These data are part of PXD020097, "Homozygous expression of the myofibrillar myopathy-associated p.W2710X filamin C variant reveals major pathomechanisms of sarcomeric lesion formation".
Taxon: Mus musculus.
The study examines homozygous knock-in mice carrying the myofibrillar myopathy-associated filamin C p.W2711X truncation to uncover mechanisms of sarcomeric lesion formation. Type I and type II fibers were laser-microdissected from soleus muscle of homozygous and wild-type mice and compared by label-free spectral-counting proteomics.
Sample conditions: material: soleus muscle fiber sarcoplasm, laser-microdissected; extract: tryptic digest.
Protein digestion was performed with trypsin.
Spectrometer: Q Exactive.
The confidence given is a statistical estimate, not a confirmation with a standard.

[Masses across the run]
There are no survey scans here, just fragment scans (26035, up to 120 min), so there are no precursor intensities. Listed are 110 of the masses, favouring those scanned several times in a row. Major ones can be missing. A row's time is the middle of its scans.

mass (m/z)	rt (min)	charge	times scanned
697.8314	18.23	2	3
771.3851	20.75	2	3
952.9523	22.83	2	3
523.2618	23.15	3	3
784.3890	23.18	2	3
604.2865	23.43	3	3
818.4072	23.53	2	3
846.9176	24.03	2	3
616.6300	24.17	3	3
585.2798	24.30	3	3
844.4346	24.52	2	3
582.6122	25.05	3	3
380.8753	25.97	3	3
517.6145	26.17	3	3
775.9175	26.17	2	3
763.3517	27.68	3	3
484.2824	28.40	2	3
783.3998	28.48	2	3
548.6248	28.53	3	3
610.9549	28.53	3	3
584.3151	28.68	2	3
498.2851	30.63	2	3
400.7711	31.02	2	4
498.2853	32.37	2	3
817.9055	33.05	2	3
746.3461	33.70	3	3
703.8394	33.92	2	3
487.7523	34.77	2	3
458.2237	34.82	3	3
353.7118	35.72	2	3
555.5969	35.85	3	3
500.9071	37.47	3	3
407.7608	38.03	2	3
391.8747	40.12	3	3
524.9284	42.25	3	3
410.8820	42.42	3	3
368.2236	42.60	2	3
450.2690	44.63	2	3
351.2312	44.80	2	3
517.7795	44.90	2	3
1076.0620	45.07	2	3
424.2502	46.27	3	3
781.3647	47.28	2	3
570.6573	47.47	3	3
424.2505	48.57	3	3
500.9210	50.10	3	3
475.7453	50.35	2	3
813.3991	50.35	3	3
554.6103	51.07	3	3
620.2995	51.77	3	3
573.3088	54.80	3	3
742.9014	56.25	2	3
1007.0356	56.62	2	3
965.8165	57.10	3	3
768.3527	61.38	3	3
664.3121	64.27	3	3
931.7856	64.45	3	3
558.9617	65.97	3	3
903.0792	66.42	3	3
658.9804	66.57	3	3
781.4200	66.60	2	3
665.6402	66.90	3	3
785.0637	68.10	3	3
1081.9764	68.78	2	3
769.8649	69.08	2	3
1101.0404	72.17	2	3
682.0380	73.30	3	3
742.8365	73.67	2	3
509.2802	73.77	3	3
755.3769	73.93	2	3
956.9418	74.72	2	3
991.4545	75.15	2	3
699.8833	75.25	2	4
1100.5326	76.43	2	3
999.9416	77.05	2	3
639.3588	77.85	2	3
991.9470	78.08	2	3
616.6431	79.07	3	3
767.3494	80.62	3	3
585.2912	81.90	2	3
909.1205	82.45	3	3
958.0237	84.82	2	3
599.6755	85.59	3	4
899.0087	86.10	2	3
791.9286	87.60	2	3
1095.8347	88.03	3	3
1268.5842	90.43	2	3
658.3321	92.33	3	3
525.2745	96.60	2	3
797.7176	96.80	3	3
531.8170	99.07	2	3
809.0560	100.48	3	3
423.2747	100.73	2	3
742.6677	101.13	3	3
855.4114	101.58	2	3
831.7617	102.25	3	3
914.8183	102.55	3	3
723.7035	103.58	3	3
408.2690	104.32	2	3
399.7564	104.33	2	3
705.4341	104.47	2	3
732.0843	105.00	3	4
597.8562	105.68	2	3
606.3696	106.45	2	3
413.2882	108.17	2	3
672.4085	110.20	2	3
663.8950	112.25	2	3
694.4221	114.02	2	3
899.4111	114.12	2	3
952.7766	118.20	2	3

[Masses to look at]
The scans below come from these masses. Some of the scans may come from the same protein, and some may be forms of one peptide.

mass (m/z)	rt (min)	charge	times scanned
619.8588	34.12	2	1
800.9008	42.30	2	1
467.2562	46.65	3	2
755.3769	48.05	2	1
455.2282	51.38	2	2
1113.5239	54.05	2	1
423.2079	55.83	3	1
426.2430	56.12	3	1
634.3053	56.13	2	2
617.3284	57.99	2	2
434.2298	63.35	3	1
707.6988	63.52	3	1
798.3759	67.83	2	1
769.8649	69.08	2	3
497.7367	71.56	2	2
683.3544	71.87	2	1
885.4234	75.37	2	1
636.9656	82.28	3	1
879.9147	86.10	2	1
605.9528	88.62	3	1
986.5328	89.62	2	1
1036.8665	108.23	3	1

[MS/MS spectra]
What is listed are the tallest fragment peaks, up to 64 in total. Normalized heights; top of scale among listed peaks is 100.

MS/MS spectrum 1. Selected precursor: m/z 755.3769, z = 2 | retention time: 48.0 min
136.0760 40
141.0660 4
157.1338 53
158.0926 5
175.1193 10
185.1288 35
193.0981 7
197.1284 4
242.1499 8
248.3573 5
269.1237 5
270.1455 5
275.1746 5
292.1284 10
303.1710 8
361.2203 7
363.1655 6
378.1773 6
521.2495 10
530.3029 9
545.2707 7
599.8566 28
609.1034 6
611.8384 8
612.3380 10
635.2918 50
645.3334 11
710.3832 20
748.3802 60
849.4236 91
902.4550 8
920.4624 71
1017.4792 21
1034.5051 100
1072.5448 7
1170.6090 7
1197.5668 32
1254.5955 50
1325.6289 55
Proposed sequence: AIAGYNATLNC(cam)SVR (0.99)
Source protein: Myosin-binding protein C, slow-type (Mybpc1, Q6P6L5)
Annotation:
m/z 136.0760: Y immonium
m/z 157.1338: a2
m/z 158.0926: y1-NH3
m/z 175.1193: y1
m/z 185.1288: b2
m/z 242.1499: IAG internal
m/z 292.1284: AGY internal
m/z 361.2203: y3
m/z 521.2495: y4
m/z 635.2918: y5
m/z 748.3802: y6
m/z 849.4236: y7
m/z 902.4550: y8-H2O
m/z 920.4624: y8
m/z 1017.4792: y9-NH3
m/z 1034.5051: y9
m/z 1197.5668: y10
m/z 1254.5955: y11
m/z 1325.6289: y12

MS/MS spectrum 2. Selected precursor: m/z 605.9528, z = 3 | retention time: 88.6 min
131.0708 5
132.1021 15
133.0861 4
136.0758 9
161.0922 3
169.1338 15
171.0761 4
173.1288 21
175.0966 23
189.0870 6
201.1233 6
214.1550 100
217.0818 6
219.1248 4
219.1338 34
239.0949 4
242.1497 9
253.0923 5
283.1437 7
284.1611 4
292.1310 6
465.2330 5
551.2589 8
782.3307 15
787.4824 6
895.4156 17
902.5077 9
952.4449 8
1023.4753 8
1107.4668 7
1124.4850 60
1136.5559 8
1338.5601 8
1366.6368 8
Proposed sequence: (cam)-AISEELDHALNDMTSI (0.35)
Source protein: Tropomyosin alpha-1 chain (Tpm1, P58771), if the peptide is right
Annotation:
m/z 132.1021: y1
m/z 161.0922: TS-CO internal
m/z 171.0761: TS-H2O internal
m/z 189.0870: TS internal
m/z 201.1233: y2-H2O
m/z 214.1550: a2
m/z 217.0818: SE internal
m/z 219.1338: y2
m/z 242.1497: b2
m/z 253.0923: DH internal
m/z 952.4449: b8
m/z 1023.4753: b9
m/z 1136.5559: b10

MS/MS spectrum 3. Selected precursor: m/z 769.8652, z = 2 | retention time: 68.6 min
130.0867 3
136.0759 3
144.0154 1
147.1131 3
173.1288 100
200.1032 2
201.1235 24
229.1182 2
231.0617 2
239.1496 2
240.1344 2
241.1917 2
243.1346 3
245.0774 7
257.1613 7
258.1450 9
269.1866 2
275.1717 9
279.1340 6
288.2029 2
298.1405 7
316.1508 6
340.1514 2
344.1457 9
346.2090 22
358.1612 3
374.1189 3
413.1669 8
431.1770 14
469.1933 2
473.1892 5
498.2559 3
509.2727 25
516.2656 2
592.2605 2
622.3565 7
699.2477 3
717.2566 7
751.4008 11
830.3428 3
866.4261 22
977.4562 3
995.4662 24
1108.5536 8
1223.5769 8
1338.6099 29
Proposed sequence: SIDDLEDELYAQK (0.99)
Source protein: Tropomyosin alpha-1 chain (Tpm1, P58771)
Annotation:
m/z 130.0867: y1-NH3
m/z 136.0759: Y immonium
m/z 147.1131: y1
m/z 173.1288: a2
m/z 200.1032: AQ internal
m/z 201.1235: b2
m/z 229.1182: ID internal
m/z 231.0617: DD internal
m/z 243.1346: LE internal
m/z 245.0774: ED internal
m/z 257.1613: y2-H2O
m/z 258.1450: y2-NH3
m/z 275.1717: y2
m/z 298.1405: b3-H2O
m/z 316.1508: b3
m/z 340.1514: DLE-H2O internal
m/z 344.1457: IDD internal
m/z 346.2090: y3
m/z 358.1612: DLE internal
m/z 374.1189: EDE internal
m/z 413.1669: b4-H2O
m/z 431.1770: b4
m/z 473.1892: DDLE internal
m/z 509.2727: y4
m/z 622.3565: y5
m/z 751.4008: y6
m/z 866.4261: y7
m/z 977.4562: y8-H2O
m/z 995.4662: y8
m/z 1108.5536: y9
m/z 1223.5769: y10
m/z 1338.6099: y11

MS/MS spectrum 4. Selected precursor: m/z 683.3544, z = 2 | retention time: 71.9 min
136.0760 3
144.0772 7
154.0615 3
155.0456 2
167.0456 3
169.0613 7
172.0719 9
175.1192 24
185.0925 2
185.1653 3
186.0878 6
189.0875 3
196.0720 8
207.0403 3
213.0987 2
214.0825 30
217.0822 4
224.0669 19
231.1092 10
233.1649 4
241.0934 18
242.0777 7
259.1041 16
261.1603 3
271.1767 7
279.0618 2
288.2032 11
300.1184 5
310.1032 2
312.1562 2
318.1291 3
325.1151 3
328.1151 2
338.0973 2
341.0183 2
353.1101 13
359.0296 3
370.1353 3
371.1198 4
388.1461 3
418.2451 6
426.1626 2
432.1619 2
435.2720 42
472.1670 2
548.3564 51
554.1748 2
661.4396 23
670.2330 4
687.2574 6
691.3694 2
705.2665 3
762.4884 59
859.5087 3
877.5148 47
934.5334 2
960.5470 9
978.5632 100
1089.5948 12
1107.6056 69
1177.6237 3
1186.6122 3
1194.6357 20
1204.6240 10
Proposed sequence: (cam)-NSETDTIIFIR (0.80)
Source protein: Myosin-binding protein C, slow-type (Mybpc1, Q6P6L5), if the peptide is right
Annotation:
m/z 144.0772: a1
m/z 172.0719: b1
m/z 175.1192: y1
m/z 189.0875: SE-CO internal
m/z 217.0822: SE internal
m/z 231.1092: a2
m/z 233.1649: IF-CO internal
m/z 241.0934: b2-H2O
m/z 242.0777: b2-NH3
m/z 259.1041: b2
m/z 261.1603: IF internal
m/z 271.1767: y2-NH3
m/z 288.2032: y2
m/z 300.1184: SET-H2O internal
m/z 318.1291: SET internal
m/z 370.1353: b3-H2O
m/z 371.1198: b3-NH3
m/z 388.1461: b3
m/z 418.2451: y3-NH3
m/z 435.2720: y3
m/z 472.1670: b4-NH3
m/z 548.3564: y4
m/z 661.4396: y5
m/z 687.2574: b6-H2O
m/z 705.2665: b6
m/z 762.4884: y6
m/z 859.5087: y7-H2O
m/z 877.5148: y7
m/z 960.5470: y8-H2O
m/z 978.5632: y8
m/z 1089.5948: y9-H2O
m/z 1107.6056: y9
m/z 1194.6357: y10

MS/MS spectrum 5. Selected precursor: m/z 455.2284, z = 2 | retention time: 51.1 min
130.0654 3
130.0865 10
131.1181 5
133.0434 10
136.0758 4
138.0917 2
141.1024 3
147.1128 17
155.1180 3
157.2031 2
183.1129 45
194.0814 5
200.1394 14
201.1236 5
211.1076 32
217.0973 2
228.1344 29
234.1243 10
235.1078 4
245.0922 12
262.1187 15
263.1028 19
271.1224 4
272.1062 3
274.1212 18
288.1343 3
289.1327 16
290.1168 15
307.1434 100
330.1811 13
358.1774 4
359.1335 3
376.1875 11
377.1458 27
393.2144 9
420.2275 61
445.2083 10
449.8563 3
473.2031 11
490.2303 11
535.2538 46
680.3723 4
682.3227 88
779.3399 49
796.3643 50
Proposed sequence: LNFDLC(cam)K (0.99)
Source protein: Myosin-binding protein C, slow-type (Mybpc1, Q6P6L5)
Annotation:
m/z 130.0865: y1-NH3
m/z 133.0434: C(cam) immonium
m/z 147.1128: y1
m/z 200.1394: a2
m/z 211.1076: b2-NH3
m/z 228.1344: b2
m/z 234.1243: NF-CO internal
m/z 235.1078: FD-CO internal
m/z 262.1187: NF internal
m/z 263.1028: FD internal
m/z 274.1212: LC(cam) internal
m/z 289.1327: y2-H2O
m/z 290.1168: y2-NH3
m/z 307.1434: y2
m/z 358.1774: b3-NH3
m/z 376.1875: FDL internal
m/z 377.1458: NFD internal
m/z 420.2275: y3
m/z 473.2031: b4-NH3
m/z 490.2303: b4
m/z 535.2538: y4
m/z 682.3227: y5
m/z 779.3399: y6-NH3
m/z 796.3643: y6

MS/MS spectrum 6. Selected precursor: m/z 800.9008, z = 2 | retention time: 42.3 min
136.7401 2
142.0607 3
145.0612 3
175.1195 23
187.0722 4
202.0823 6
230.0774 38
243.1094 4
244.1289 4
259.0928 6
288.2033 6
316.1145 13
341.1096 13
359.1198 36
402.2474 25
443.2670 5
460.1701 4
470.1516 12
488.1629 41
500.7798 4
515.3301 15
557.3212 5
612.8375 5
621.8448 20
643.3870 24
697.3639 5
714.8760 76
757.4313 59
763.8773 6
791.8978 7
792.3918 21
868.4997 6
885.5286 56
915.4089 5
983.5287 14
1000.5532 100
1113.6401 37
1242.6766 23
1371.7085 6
Proposed sequence: (cam)-DGEEIDKNQINIR (0.90)
Source protein: Myosin-binding protein C, slow-type (Mybpc1, Q6P6L5)
Annotation:
m/z 145.0612: a1
m/z 175.1195: y1
m/z 187.0722: GE internal
m/z 202.0823: a2
m/z 230.0774: b2
m/z 243.1094: NQ internal
m/z 244.1289: DK internal
m/z 259.0928: EE internal
m/z 288.2033: y2
m/z 316.1145: GEE internal
m/z 341.1096: b3-H2O
m/z 359.1198: b3
m/z 402.2474: y3
m/z 443.2670: y7++
m/z 460.1701: a4
m/z 470.1516: b4-H2O
m/z 488.1629: b4
m/z 500.7798: y8++
m/z 515.3301: y4
m/z 557.3212: y9++
m/z 612.8375: y10-H2O++
m/z 621.8448: y10++
m/z 643.3870: y5
m/z 714.8760: y12++
m/z 757.4313: y6
m/z 791.8978: precursor-H2O++
m/z 792.3918: precursor-NH3++
m/z 868.4997: y7-NH3
m/z 885.5286: y7
m/z 983.5287: y8-NH3
m/z 1000.5532: y8
m/z 1113.6401: y9
m/z 1242.6766: y10

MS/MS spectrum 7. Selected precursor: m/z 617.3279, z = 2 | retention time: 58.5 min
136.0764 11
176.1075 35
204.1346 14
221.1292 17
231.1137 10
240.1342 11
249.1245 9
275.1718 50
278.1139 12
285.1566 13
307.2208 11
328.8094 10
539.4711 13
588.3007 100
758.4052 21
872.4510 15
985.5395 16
Proposed sequence: unknown

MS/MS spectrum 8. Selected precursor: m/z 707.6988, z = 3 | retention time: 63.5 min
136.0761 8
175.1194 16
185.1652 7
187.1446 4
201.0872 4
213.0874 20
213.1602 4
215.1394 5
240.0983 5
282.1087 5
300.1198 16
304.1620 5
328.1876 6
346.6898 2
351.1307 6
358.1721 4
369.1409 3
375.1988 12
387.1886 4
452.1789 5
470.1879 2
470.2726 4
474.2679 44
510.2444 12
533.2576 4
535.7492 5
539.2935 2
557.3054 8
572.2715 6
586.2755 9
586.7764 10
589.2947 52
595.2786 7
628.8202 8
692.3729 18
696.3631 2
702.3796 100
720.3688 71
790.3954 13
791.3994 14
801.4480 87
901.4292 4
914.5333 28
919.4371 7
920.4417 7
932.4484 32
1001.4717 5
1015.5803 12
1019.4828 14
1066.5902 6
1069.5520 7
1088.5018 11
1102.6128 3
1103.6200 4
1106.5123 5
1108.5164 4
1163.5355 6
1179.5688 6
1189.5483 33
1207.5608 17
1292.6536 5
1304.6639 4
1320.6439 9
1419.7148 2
Proposed sequence: IRAESYPDSSTLVIDVAER (0.99)
Source protein: Myosin-binding protein C, slow-type (Mybpc1, Q6P6L5)
Annotation:
m/z 136.0761: Y immonium
m/z 175.1194: y1
m/z 185.1652: LV-CO internal
m/z 187.1446: TL-CO internal
m/z 201.0872: AE internal
m/z 213.0874: PD internal
m/z 213.1602: LV internal
m/z 215.1394: TL internal
m/z 282.1087: PDS-H2O internal
m/z 300.1198: PDS internal
m/z 304.1620: y2
m/z 328.1876: VID internal
m/z 358.1721: y3-NH3
m/z 375.1988: y3
m/z 470.2726: b4
m/z 474.2679: y4
m/z 510.2444: b9++
m/z 539.2935: b5-H2O
m/z 557.3054: b5
m/z 572.2715: y5-NH3
m/z 589.2947: y5
m/z 595.2786: b11-H2O++
m/z 692.3729: a6
m/z 702.3796: y6
m/z 720.3688: b6
m/z 801.4480: y7
m/z 914.5333: y8
m/z 932.4484: b8
m/z 1001.4717: b9-H2O
m/z 1015.5803: y9
m/z 1019.4828: b9
m/z 1088.5018: b10-H2O
m/z 1102.6128: y10
m/z 1103.6200: y10 iso1
m/z 1106.5123: b10
m/z 1179.5688: a11
m/z 1189.5483: b11-H2O
m/z 1207.5608: b11
m/z 1292.6536: a12
m/z 1304.6639: y12
m/z 1320.6439: b12
m/z 1419.7148: b13

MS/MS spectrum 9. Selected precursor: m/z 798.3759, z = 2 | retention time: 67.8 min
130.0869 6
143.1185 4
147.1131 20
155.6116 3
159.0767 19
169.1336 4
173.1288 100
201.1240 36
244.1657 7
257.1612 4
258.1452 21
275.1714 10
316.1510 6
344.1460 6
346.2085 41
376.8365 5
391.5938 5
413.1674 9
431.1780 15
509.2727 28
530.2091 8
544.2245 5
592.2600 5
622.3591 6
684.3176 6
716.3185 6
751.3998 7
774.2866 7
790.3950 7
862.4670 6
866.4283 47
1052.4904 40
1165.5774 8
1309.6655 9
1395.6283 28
Against scan 3, the neutral mass is about 57.02 Da heavier. Shared peaks include that scan's b4, y1, y2, y3, y4, y5, y6 and y7. Moved by the same mass: scan 3's y8 to 1052.4904, y9 to 1165.5774, y11 to 1395.6283.
Proposed sequence: SIDDLE(cam)DELYAQK (0.90)
Source protein: Tropomyosin alpha-1 chain (Tpm1, P58771)
Annotation:
m/z 130.0869: y1-NH3
m/z 147.1131: y1
m/z 173.1288: a2
m/z 201.1240: b2
m/z 257.1612: y2-H2O
m/z 258.1452: y2-NH3
m/z 275.1714: y2
m/z 316.1510: b3
m/z 344.1460: IDD internal
m/z 346.2085: y3
m/z 413.1674: b4-H2O
m/z 431.1780: b4
m/z 509.2727: y4
m/z 530.2091: DDLE(cam) internal
m/z 544.2245: LE(cam)DE internal
m/z 622.3591: y5
m/z 751.3998: y6
m/z 866.4283: y7
m/z 1052.4904: y8
m/z 1165.5774: y9
m/z 1395.6283: y11

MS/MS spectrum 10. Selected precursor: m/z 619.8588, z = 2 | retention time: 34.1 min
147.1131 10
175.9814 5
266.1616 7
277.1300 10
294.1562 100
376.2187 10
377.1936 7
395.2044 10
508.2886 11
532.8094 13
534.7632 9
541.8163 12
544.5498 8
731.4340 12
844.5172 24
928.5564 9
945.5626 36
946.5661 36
Proposed sequence: K(fo)HTLIIEGATK (0.75) / (fo)-KHTLIIEGATK (0.15)
The fragments leave the site open.
Source protein: Myosin-binding protein C, slow-type (Mybpc1, Q6P6L5)
Annotation (top candidate):
m/z 147.1131: y1
m/z 266.1616: a2
m/z 277.1300: b2-NH3
m/z 294.1562: b2
m/z 376.2187: y4
m/z 377.1936: b3-H2O
m/z 395.2044: b3
m/z 508.2886: b4
m/z 532.8094: y10-H2O++
m/z 541.8163: y10++
m/z 731.4340: y7
m/z 844.5172: y8
m/z 945.5626: y9
m/z 946.5661: y9 iso1

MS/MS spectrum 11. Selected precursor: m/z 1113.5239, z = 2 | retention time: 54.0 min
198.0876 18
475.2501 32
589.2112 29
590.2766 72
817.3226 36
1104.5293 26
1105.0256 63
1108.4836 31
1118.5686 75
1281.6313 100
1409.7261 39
Proposed sequence: (cam)-GTEDELDKYSEALKDAQEK (0.35)
Source protein: Tropomyosin alpha-1 chain (Tpm1, P58771) (or a close relative), if the peptide is right
Annotation:
m/z 198.0876: b2-H2O
m/z 475.2501: y4
m/z 589.2112: b5
m/z 590.2766: y5
m/z 817.3226: b7
m/z 1104.5293: precursor-H2O++
m/z 1105.0256: precursor-H2O++ iso1
m/z 1108.4836: b9
m/z 1118.5686: y10
m/z 1281.6313: y11
m/z 1409.7261: y12

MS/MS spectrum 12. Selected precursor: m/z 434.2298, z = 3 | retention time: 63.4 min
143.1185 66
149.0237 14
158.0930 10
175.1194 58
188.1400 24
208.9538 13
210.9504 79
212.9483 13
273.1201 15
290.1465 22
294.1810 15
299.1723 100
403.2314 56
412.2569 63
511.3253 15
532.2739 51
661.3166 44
Proposed sequence: (cam)-IQLVEEELDR (0.75)
Source protein: Tropomyosin alpha-1 chain (Tpm1, P58771) (or a close relative), if the peptide is right
Annotation:
m/z 143.1185: a1
m/z 158.0930: y1-NH3
m/z 175.1194: y1
m/z 273.1201: y2-NH3
m/z 290.1465: y2
m/z 299.1723: b2
m/z 403.2314: y3
m/z 412.2569: b3
m/z 511.3253: b4
m/z 532.2739: y4
m/z 661.3166: y5

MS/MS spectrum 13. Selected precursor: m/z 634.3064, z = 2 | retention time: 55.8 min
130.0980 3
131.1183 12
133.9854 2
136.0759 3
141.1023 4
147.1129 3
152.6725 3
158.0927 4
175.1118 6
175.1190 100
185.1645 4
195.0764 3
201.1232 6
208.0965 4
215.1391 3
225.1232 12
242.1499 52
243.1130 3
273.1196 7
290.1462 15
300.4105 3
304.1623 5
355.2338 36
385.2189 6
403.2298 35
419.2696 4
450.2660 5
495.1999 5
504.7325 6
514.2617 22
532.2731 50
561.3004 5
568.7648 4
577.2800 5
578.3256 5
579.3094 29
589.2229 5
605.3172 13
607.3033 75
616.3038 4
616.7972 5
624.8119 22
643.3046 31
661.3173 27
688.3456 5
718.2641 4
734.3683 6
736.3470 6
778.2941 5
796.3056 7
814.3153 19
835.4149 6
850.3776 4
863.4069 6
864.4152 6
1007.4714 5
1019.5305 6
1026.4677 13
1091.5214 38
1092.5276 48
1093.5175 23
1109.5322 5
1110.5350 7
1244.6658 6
Proposed sequence: IQLVEEELDR with an aluminium ion in place of three protons (+23.958 Da); the site is not settled (0.90)
Source protein: Tropomyosin alpha-1 chain (Tpm1, P58771) (or a close relative)
Annotation:
m/z 158.0927: y1-NH3
m/z 175.1190: y1
m/z 225.1232: b2-NH3
m/z 242.1499: b2
m/z 273.1196: y2-NH3
m/z 290.1462: y2
m/z 355.2338: b3
m/z 385.2189: y3-H2O
m/z 403.2298: y3
m/z 495.1999: LVE(al)E internal
m/z 504.7325: y8-H2O++
m/z 514.2617: y4-H2O
m/z 532.2731: y4
m/z 568.7648: y9-H2O++
m/z 579.3094: a5
m/z 607.3033: b5
m/z 643.3046: y5-H2O
m/z 661.3173: y5
m/z 736.3470: b6
m/z 796.3056: y6-H2O
m/z 814.3153: y6
m/z 1026.4677: y8

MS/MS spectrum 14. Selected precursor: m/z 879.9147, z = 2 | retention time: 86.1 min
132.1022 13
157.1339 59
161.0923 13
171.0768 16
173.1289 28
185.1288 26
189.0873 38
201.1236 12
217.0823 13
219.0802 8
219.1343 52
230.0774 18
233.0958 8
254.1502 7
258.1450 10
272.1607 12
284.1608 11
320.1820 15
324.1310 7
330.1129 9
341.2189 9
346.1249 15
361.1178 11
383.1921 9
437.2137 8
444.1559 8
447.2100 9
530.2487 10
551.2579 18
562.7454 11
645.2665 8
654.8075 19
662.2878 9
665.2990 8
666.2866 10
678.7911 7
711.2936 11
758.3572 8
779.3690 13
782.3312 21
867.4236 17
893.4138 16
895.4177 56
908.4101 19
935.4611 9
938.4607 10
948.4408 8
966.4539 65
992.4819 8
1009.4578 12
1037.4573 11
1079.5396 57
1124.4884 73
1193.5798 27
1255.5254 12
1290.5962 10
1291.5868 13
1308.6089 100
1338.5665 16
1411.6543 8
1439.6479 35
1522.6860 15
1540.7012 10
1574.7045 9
Proposed sequence: AISEELDHALNDMTSI (0.99)
Source protein: Tropomyosin alpha-1 chain (Tpm1, P58771)
Annotation:
m/z 132.1022: y1
m/z 157.1339: a2
m/z 161.0923: TS-CO internal
m/z 171.0768: TS-H2O internal
m/z 185.1288: b2
m/z 189.0873: TS internal
m/z 201.1236: y2-H2O
m/z 217.0823: SE internal
m/z 219.1343: y2
m/z 230.0774: ND internal
m/z 233.0958: MT internal
m/z 254.1502: b3-H2O
m/z 272.1607: b3
m/z 320.1820: y3
m/z 324.1310: DHA internal
m/z 346.1249: SEE internal
m/z 361.1178: NDM internal
m/z 383.1921: b4-H2O
m/z 437.2137: LDHA internal
m/z 530.2487: b5
m/z 654.8075: b12++
m/z 662.2878: y6-H2O
m/z 758.3572: b7
m/z 867.4236: a8
m/z 895.4177: b8
m/z 938.4607: a9
m/z 948.4408: b9-H2O
m/z 966.4539: b9
m/z 1079.5396: b10
m/z 1193.5798: b11
m/z 1290.5962: b12-H2O
m/z 1291.5868: b12-NH3
m/z 1308.6089: b12
m/z 1411.6543: a13
m/z 1439.6479: b13
m/z 1522.6860: b14-H2O
m/z 1540.7012: b14
m/z 1574.7045: y14

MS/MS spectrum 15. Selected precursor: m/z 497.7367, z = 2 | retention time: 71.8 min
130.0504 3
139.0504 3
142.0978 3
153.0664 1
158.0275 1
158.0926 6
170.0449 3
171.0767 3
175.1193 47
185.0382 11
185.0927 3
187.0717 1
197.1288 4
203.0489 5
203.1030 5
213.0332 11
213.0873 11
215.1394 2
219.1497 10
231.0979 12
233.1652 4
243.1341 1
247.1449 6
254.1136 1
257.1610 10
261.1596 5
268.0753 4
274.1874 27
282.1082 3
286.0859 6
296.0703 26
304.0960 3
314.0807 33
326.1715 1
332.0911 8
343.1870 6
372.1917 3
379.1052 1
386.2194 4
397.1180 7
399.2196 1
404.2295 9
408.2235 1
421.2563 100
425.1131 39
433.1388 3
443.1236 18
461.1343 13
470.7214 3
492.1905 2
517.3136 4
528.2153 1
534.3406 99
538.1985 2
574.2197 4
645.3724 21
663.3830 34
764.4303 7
Proposed sequence: C(pyrocam)STELFVR (0.75)
Source protein: Myosin-binding protein C, slow-type (Mybpc1, Q6P6L5), if the peptide is right
Annotation:
m/z 158.0926: y1-NH3
m/z 175.1193: y1
m/z 203.0489: a2
m/z 203.1030: TE-CO internal
m/z 213.0332: b2-H2O
m/z 213.0873: TE-H2O internal
m/z 215.1394: EL-CO internal
m/z 219.1497: FV-CO internal
m/z 231.0979: TE internal
m/z 233.1652: LF-CO internal
m/z 243.1341: EL internal
m/z 247.1449: FV internal
m/z 257.1610: y2-NH3
m/z 261.1596: LF internal
m/z 274.1874: y2
m/z 304.0960: a3
m/z 314.0807: b3-H2O
m/z 332.0911: b3
m/z 404.2295: y3-NH3
m/z 421.2563: y3
m/z 433.1388: a4
m/z 443.1236: b4-H2O
m/z 461.1343: b4
m/z 517.3136: y4-NH3
m/z 534.3406: y4
m/z 574.2197: b5
m/z 645.3724: y5-H2O
m/z 663.3830: y5
m/z 764.4303: y6

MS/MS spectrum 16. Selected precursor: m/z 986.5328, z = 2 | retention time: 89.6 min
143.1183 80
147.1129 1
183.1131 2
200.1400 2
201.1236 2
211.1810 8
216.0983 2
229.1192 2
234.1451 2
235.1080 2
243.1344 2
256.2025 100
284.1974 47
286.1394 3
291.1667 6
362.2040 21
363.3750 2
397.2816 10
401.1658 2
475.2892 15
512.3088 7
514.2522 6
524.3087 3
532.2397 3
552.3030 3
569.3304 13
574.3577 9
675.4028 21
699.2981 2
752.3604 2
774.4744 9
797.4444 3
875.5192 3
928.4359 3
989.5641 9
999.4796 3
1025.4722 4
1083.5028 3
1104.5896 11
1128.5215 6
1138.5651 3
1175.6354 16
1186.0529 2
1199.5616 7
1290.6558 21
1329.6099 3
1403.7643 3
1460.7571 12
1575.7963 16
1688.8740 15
Proposed sequence: (cam)-IILDGLDADNTVTVIAGSK (0.55)
Source protein: Myosin-binding protein C, slow-type (Mybpc1, Q6P6L5), if the peptide is right
Annotation:
m/z 143.1183: a1
m/z 147.1129: y1
m/z 183.1131: TV-H2O internal
m/z 201.1236: TV internal
m/z 216.0983: NT internal
m/z 229.1192: LD internal
m/z 234.1451: y2
m/z 256.2025: a2
m/z 284.1974: b2
m/z 286.1394: LDG internal
m/z 291.1667: y3
m/z 362.2040: y4
m/z 397.2816: b3
m/z 401.1658: DGLD internal
m/z 475.2892: y5
m/z 512.3088: b4
m/z 569.3304: b5
m/z 574.3577: y6
m/z 675.4028: y7
m/z 774.4744: y8
m/z 797.4444: b7
m/z 875.5192: y9
m/z 989.5641: y10
m/z 1104.5896: y11
m/z 1175.6354: y12
m/z 1290.6558: y13
m/z 1460.7571: y15
m/z 1575.7963: y16
m/z 1688.8740: y17

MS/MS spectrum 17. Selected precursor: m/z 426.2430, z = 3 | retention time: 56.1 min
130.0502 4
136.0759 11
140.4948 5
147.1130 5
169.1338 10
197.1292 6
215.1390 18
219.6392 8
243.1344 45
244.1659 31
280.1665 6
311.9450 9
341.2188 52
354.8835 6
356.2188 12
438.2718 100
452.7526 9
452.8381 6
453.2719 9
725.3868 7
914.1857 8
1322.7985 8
Proposed sequence: LEIPVTGEPPPK (0.99)
Source protein: Myosin-binding protein C, slow-type (Mybpc1, Q6P6L5)
Annotation:
m/z 147.1130: y1
m/z 169.1338: PV-CO internal
m/z 197.1292: PV internal
m/z 215.1390: a2
m/z 219.6392: y4++
m/z 243.1344: b2
m/z 244.1659: y2
m/z 341.2188: y3
m/z 356.2188: b3
m/z 438.2718: y4
m/z 453.2719: b4
m/z 725.3868: y7

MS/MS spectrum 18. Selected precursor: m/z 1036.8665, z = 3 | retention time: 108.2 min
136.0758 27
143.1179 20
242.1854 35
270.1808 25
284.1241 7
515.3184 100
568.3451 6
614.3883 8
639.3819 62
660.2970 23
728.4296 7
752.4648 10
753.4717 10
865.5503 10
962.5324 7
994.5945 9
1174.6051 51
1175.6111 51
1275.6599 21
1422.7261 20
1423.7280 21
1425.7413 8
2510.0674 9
Proposed sequence: (cam)-LVIANALIEDEGEYVFTPDAYNVPLSAK (0.40)
Source protein: Myosin-binding protein C, slow-type (Mybpc1, Q6P6L5), if the peptide is right
Annotation:
m/z 136.0758: Y immonium
m/z 143.1179: a1
m/z 242.1854: a2
m/z 270.1808: b2
m/z 284.1241: PDA internal
m/z 515.3184: y5
m/z 568.3451: b5
m/z 614.3883: y6
m/z 639.3819: b6
m/z 660.2970: PDAYNV internal
m/z 728.4296: y7
m/z 752.4648: b7
m/z 865.5503: b8
m/z 962.5324: y9
m/z 994.5945: b9
m/z 1174.6051: y11
m/z 1175.6111: y11 iso1
m/z 1275.6599: y12
m/z 1422.7261: y13
m/z 1423.7280: y13 iso1

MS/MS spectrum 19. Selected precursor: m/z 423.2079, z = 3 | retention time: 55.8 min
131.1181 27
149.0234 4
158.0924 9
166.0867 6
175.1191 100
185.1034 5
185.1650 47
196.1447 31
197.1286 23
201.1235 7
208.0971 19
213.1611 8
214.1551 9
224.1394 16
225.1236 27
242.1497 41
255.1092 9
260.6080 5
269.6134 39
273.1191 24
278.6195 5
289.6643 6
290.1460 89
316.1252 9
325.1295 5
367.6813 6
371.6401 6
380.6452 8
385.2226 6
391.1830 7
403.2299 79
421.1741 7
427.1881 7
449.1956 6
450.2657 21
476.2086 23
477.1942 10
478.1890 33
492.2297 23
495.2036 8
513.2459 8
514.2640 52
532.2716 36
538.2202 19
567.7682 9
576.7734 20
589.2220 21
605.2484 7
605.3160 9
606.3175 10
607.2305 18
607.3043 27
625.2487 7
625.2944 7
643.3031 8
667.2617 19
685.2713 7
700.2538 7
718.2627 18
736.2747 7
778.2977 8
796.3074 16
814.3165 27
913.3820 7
The same neutral mass as scan 13, at another charge and at about the same time. A modification may sit on another residue here, which would move the fragments between the two sites. Shared peaks include scan 13's b2, y1, y2, y3, y4 and y6.
Proposed sequence: IQLVEEELDR, carrying an aluminium ion in place of three protons (+23.958 Da) at an undetermined site (0.90)
Source protein: Tropomyosin alpha-1 chain (Tpm1, P58771) (or a close relative)
Annotation:
m/z 158.0924: y1-NH3
m/z 175.1191: y1
m/z 185.1650: LV-CO internal
m/z 213.1611: LV internal
m/z 214.1551: a2
m/z 224.1394: b2-H2O
m/z 225.1236: b2-NH3
m/z 242.1497: b2
m/z 273.1191: y2-NH3
m/z 290.1460: y2
m/z 385.2226: y3-H2O
m/z 403.2299: y3
m/z 495.2036: LVEE(al) internal
m/z 514.2640: y4-H2O
m/z 532.2716: y4
m/z 667.2617: y5-H2O
m/z 685.2713: y5
m/z 796.3074: y6-H2O
m/z 814.3165: y6
m/z 913.3820: y7

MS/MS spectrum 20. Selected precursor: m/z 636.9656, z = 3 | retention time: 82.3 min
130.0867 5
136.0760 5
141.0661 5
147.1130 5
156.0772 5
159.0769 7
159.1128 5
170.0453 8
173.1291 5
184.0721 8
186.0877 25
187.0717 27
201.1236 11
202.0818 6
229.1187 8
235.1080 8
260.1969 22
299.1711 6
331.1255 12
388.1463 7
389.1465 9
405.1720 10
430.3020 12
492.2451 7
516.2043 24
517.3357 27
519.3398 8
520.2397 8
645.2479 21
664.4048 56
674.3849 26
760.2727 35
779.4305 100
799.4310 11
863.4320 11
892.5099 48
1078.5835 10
Proposed sequence: (cam)-SGEGQEDAGELDFSGLLK (0.75)
Source protein: Myosin-binding protein C, slow-type (Mybpc1, Q6P6L5), if the peptide is right
Annotation:
m/z 130.0867: y1-NH3
m/z 147.1130: y1
m/z 159.0769: GE-CO internal
m/z 184.0721: b2-H2O
m/z 186.0877: GQ internal
m/z 187.0717: GE internal
m/z 201.1236: LD-CO internal
m/z 202.0818: b2
m/z 229.1187: LD internal
m/z 235.1080: FS internal
m/z 260.1969: y2
m/z 331.1255: b3
m/z 388.1463: b4
m/z 430.3020: y4
m/z 516.2043: b5
m/z 517.3357: y5
m/z 645.2479: b6
m/z 664.4048: y6
m/z 760.2727: b7
m/z 779.4305: y7
m/z 892.5099: y8
m/z 1078.5835: y10

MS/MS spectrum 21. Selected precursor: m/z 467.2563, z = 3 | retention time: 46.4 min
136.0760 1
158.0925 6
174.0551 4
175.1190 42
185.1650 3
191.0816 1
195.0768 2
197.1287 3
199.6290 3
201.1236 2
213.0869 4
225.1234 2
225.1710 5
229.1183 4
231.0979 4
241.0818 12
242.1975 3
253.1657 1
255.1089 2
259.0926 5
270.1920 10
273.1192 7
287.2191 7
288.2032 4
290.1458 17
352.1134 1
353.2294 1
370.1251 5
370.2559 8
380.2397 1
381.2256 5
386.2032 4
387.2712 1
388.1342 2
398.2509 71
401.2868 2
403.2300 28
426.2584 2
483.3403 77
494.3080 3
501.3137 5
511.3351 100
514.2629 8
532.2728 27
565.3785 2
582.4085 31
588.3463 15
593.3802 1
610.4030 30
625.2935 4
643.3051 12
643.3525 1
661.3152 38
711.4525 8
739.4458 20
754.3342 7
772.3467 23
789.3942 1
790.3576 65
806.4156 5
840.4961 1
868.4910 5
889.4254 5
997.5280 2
Compared with scan 19, the neutral mass is about 132.15 Da heavier. Shared peaks include that scan's y1, y2, y3 and y4.
Proposed sequence: RIQLVEEELDR (0.99)
Source protein: Tropomyosin alpha-1 chain (Tpm1, P58771) (or a close relative)
Annotation:
m/z 158.0925: y1-NH3
m/z 175.1190: y1
m/z 199.6290: b3++
m/z 201.1236: VE-CO internal
m/z 229.1183: VE internal
m/z 231.0979: EE-CO internal
m/z 241.0818: EE-H2O internal
m/z 242.1975: a2
m/z 253.1657: b2-NH3
m/z 259.0926: EE internal
m/z 270.1920: b2
m/z 273.1192: y2-NH3
m/z 290.1458: y2
m/z 370.1251: EEE-H2O internal
m/z 370.2559: a3
m/z 380.2397: b3-H2O
m/z 381.2256: b3-NH3
m/z 386.2032: y3-NH3
m/z 388.1342: EEE internal
m/z 398.2509: b3
m/z 403.2300: y3
m/z 483.3403: a4
m/z 494.3080: b4-NH3
m/z 511.3351: b4
m/z 514.2629: y4-H2O
m/z 532.2728: y4
m/z 582.4085: a5
m/z 593.3802: b5-NH3
m/z 610.4030: b5
m/z 643.3051: y5-H2O
m/z 661.3152: y5
m/z 711.4525: a6
m/z 739.4458: b6
m/z 772.3467: y6-H2O
m/z 790.3576: y6
m/z 840.4961: a7
m/z 868.4910: b7
m/z 889.4254: y7
m/z 997.5280: b8

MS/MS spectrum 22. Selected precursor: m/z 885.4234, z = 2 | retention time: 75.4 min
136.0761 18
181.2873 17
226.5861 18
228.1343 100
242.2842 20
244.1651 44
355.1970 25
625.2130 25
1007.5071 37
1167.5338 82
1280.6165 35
Proposed sequence: LNFDLC(cam)K(fo)ETTFEPK (0.30)
Source protein: Myosin-binding protein C, slow-type (Mybpc1, Q6P6L5), if the peptide is right
Annotation:
m/z 228.1343: b2
m/z 244.1651: y2
m/z 355.1970: y3-H2O
m/z 1007.5071: y8
m/z 1167.5338: y9
m/z 1280.6165: y10

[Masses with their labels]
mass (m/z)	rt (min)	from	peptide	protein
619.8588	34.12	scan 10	K(fo)HTLIIEGATK (site uncertain)	Mybpc1
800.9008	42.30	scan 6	(cam)-DGEEIDKNQINIR	Mybpc1
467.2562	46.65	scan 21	RIQLVEEELDR	Tpm1 (or a close relative)
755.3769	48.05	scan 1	AIAGYNATLNC(cam)SVR	Mybpc1
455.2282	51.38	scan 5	LNFDLC(cam)K	Mybpc1
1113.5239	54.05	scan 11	(cam)-GTEDELDKYSEALKDAQEK (only a guess)	Tpm1 (or a close relative), if the peptide is right
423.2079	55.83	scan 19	IQLVEEELDR and an aluminium ion in place of three protons (+23.958 Da), position not fixed by the fragments	Tpm1 (or a close relative)
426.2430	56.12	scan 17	LEIPVTGEPPPK	Mybpc1
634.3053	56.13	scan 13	IQLVEEELDR with an aluminium ion in place of three protons (+23.958 Da) (unlocalised)	Tpm1 (or a close relative)
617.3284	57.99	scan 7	no label	-
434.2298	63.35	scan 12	(cam)-IQLVEEELDR (uncertain)	Tpm1 (or a close relative), if the peptide is right
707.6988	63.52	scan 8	IRAESYPDSSTLVIDVAER	Mybpc1
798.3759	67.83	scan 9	SIDDLE(cam)DELYAQK	Tpm1
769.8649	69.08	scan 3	SIDDLEDELYAQK	Tpm1
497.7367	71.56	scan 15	C(pyrocam)STELFVR (uncertain)	Mybpc1, if the peptide is right
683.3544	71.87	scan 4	(cam)-NSETDTIIFIR (uncertain)	Mybpc1, if the peptide is right
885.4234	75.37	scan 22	LNFDLC(cam)K(fo)ETTFEPK (only a guess)	Mybpc1, if the peptide is right
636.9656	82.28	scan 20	(cam)-SGEGQEDAGELDFSGLLK (uncertain)	Mybpc1, if the peptide is right
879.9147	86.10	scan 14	AISEELDHALNDMTSI	Tpm1
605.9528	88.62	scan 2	(cam)-AISEELDHALNDMTSI (only a guess)	Tpm1, if the peptide is right
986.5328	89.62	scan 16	(cam)-IILDGLDADNTVTVIAGSK (uncertain)	Mybpc1, if the peptide is right
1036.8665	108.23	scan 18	(cam)-LVIANALIEDEGEYVFTPDAYNVPLSAK (only a guess)	Mybpc1, if the peptide is right

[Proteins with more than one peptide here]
- Scans 1, 5, 6, 8, 10 and 17: 6 peptides of Myosin-binding protein C, slow-type (Mybpc1, Q6P6L5). These scans cover residues 398-408, 546-557, 574-592, 670-676, 859-871 and 1041-1054 of its 1124 residues. Scans 4, 15, 16, 18, 20 and 22 may belong here too.
- Scans 3, 9, 13, 14, 19 and 21: 4 peptides of Tropomyosin alpha-1 chain (Tpm1, P58771). These scans cover residues 91-101, 252-264 and 269-284 of its 284 residues. 2 of the peptides could also come from a close relative. Scans 2, 11 and 12 may belong here too.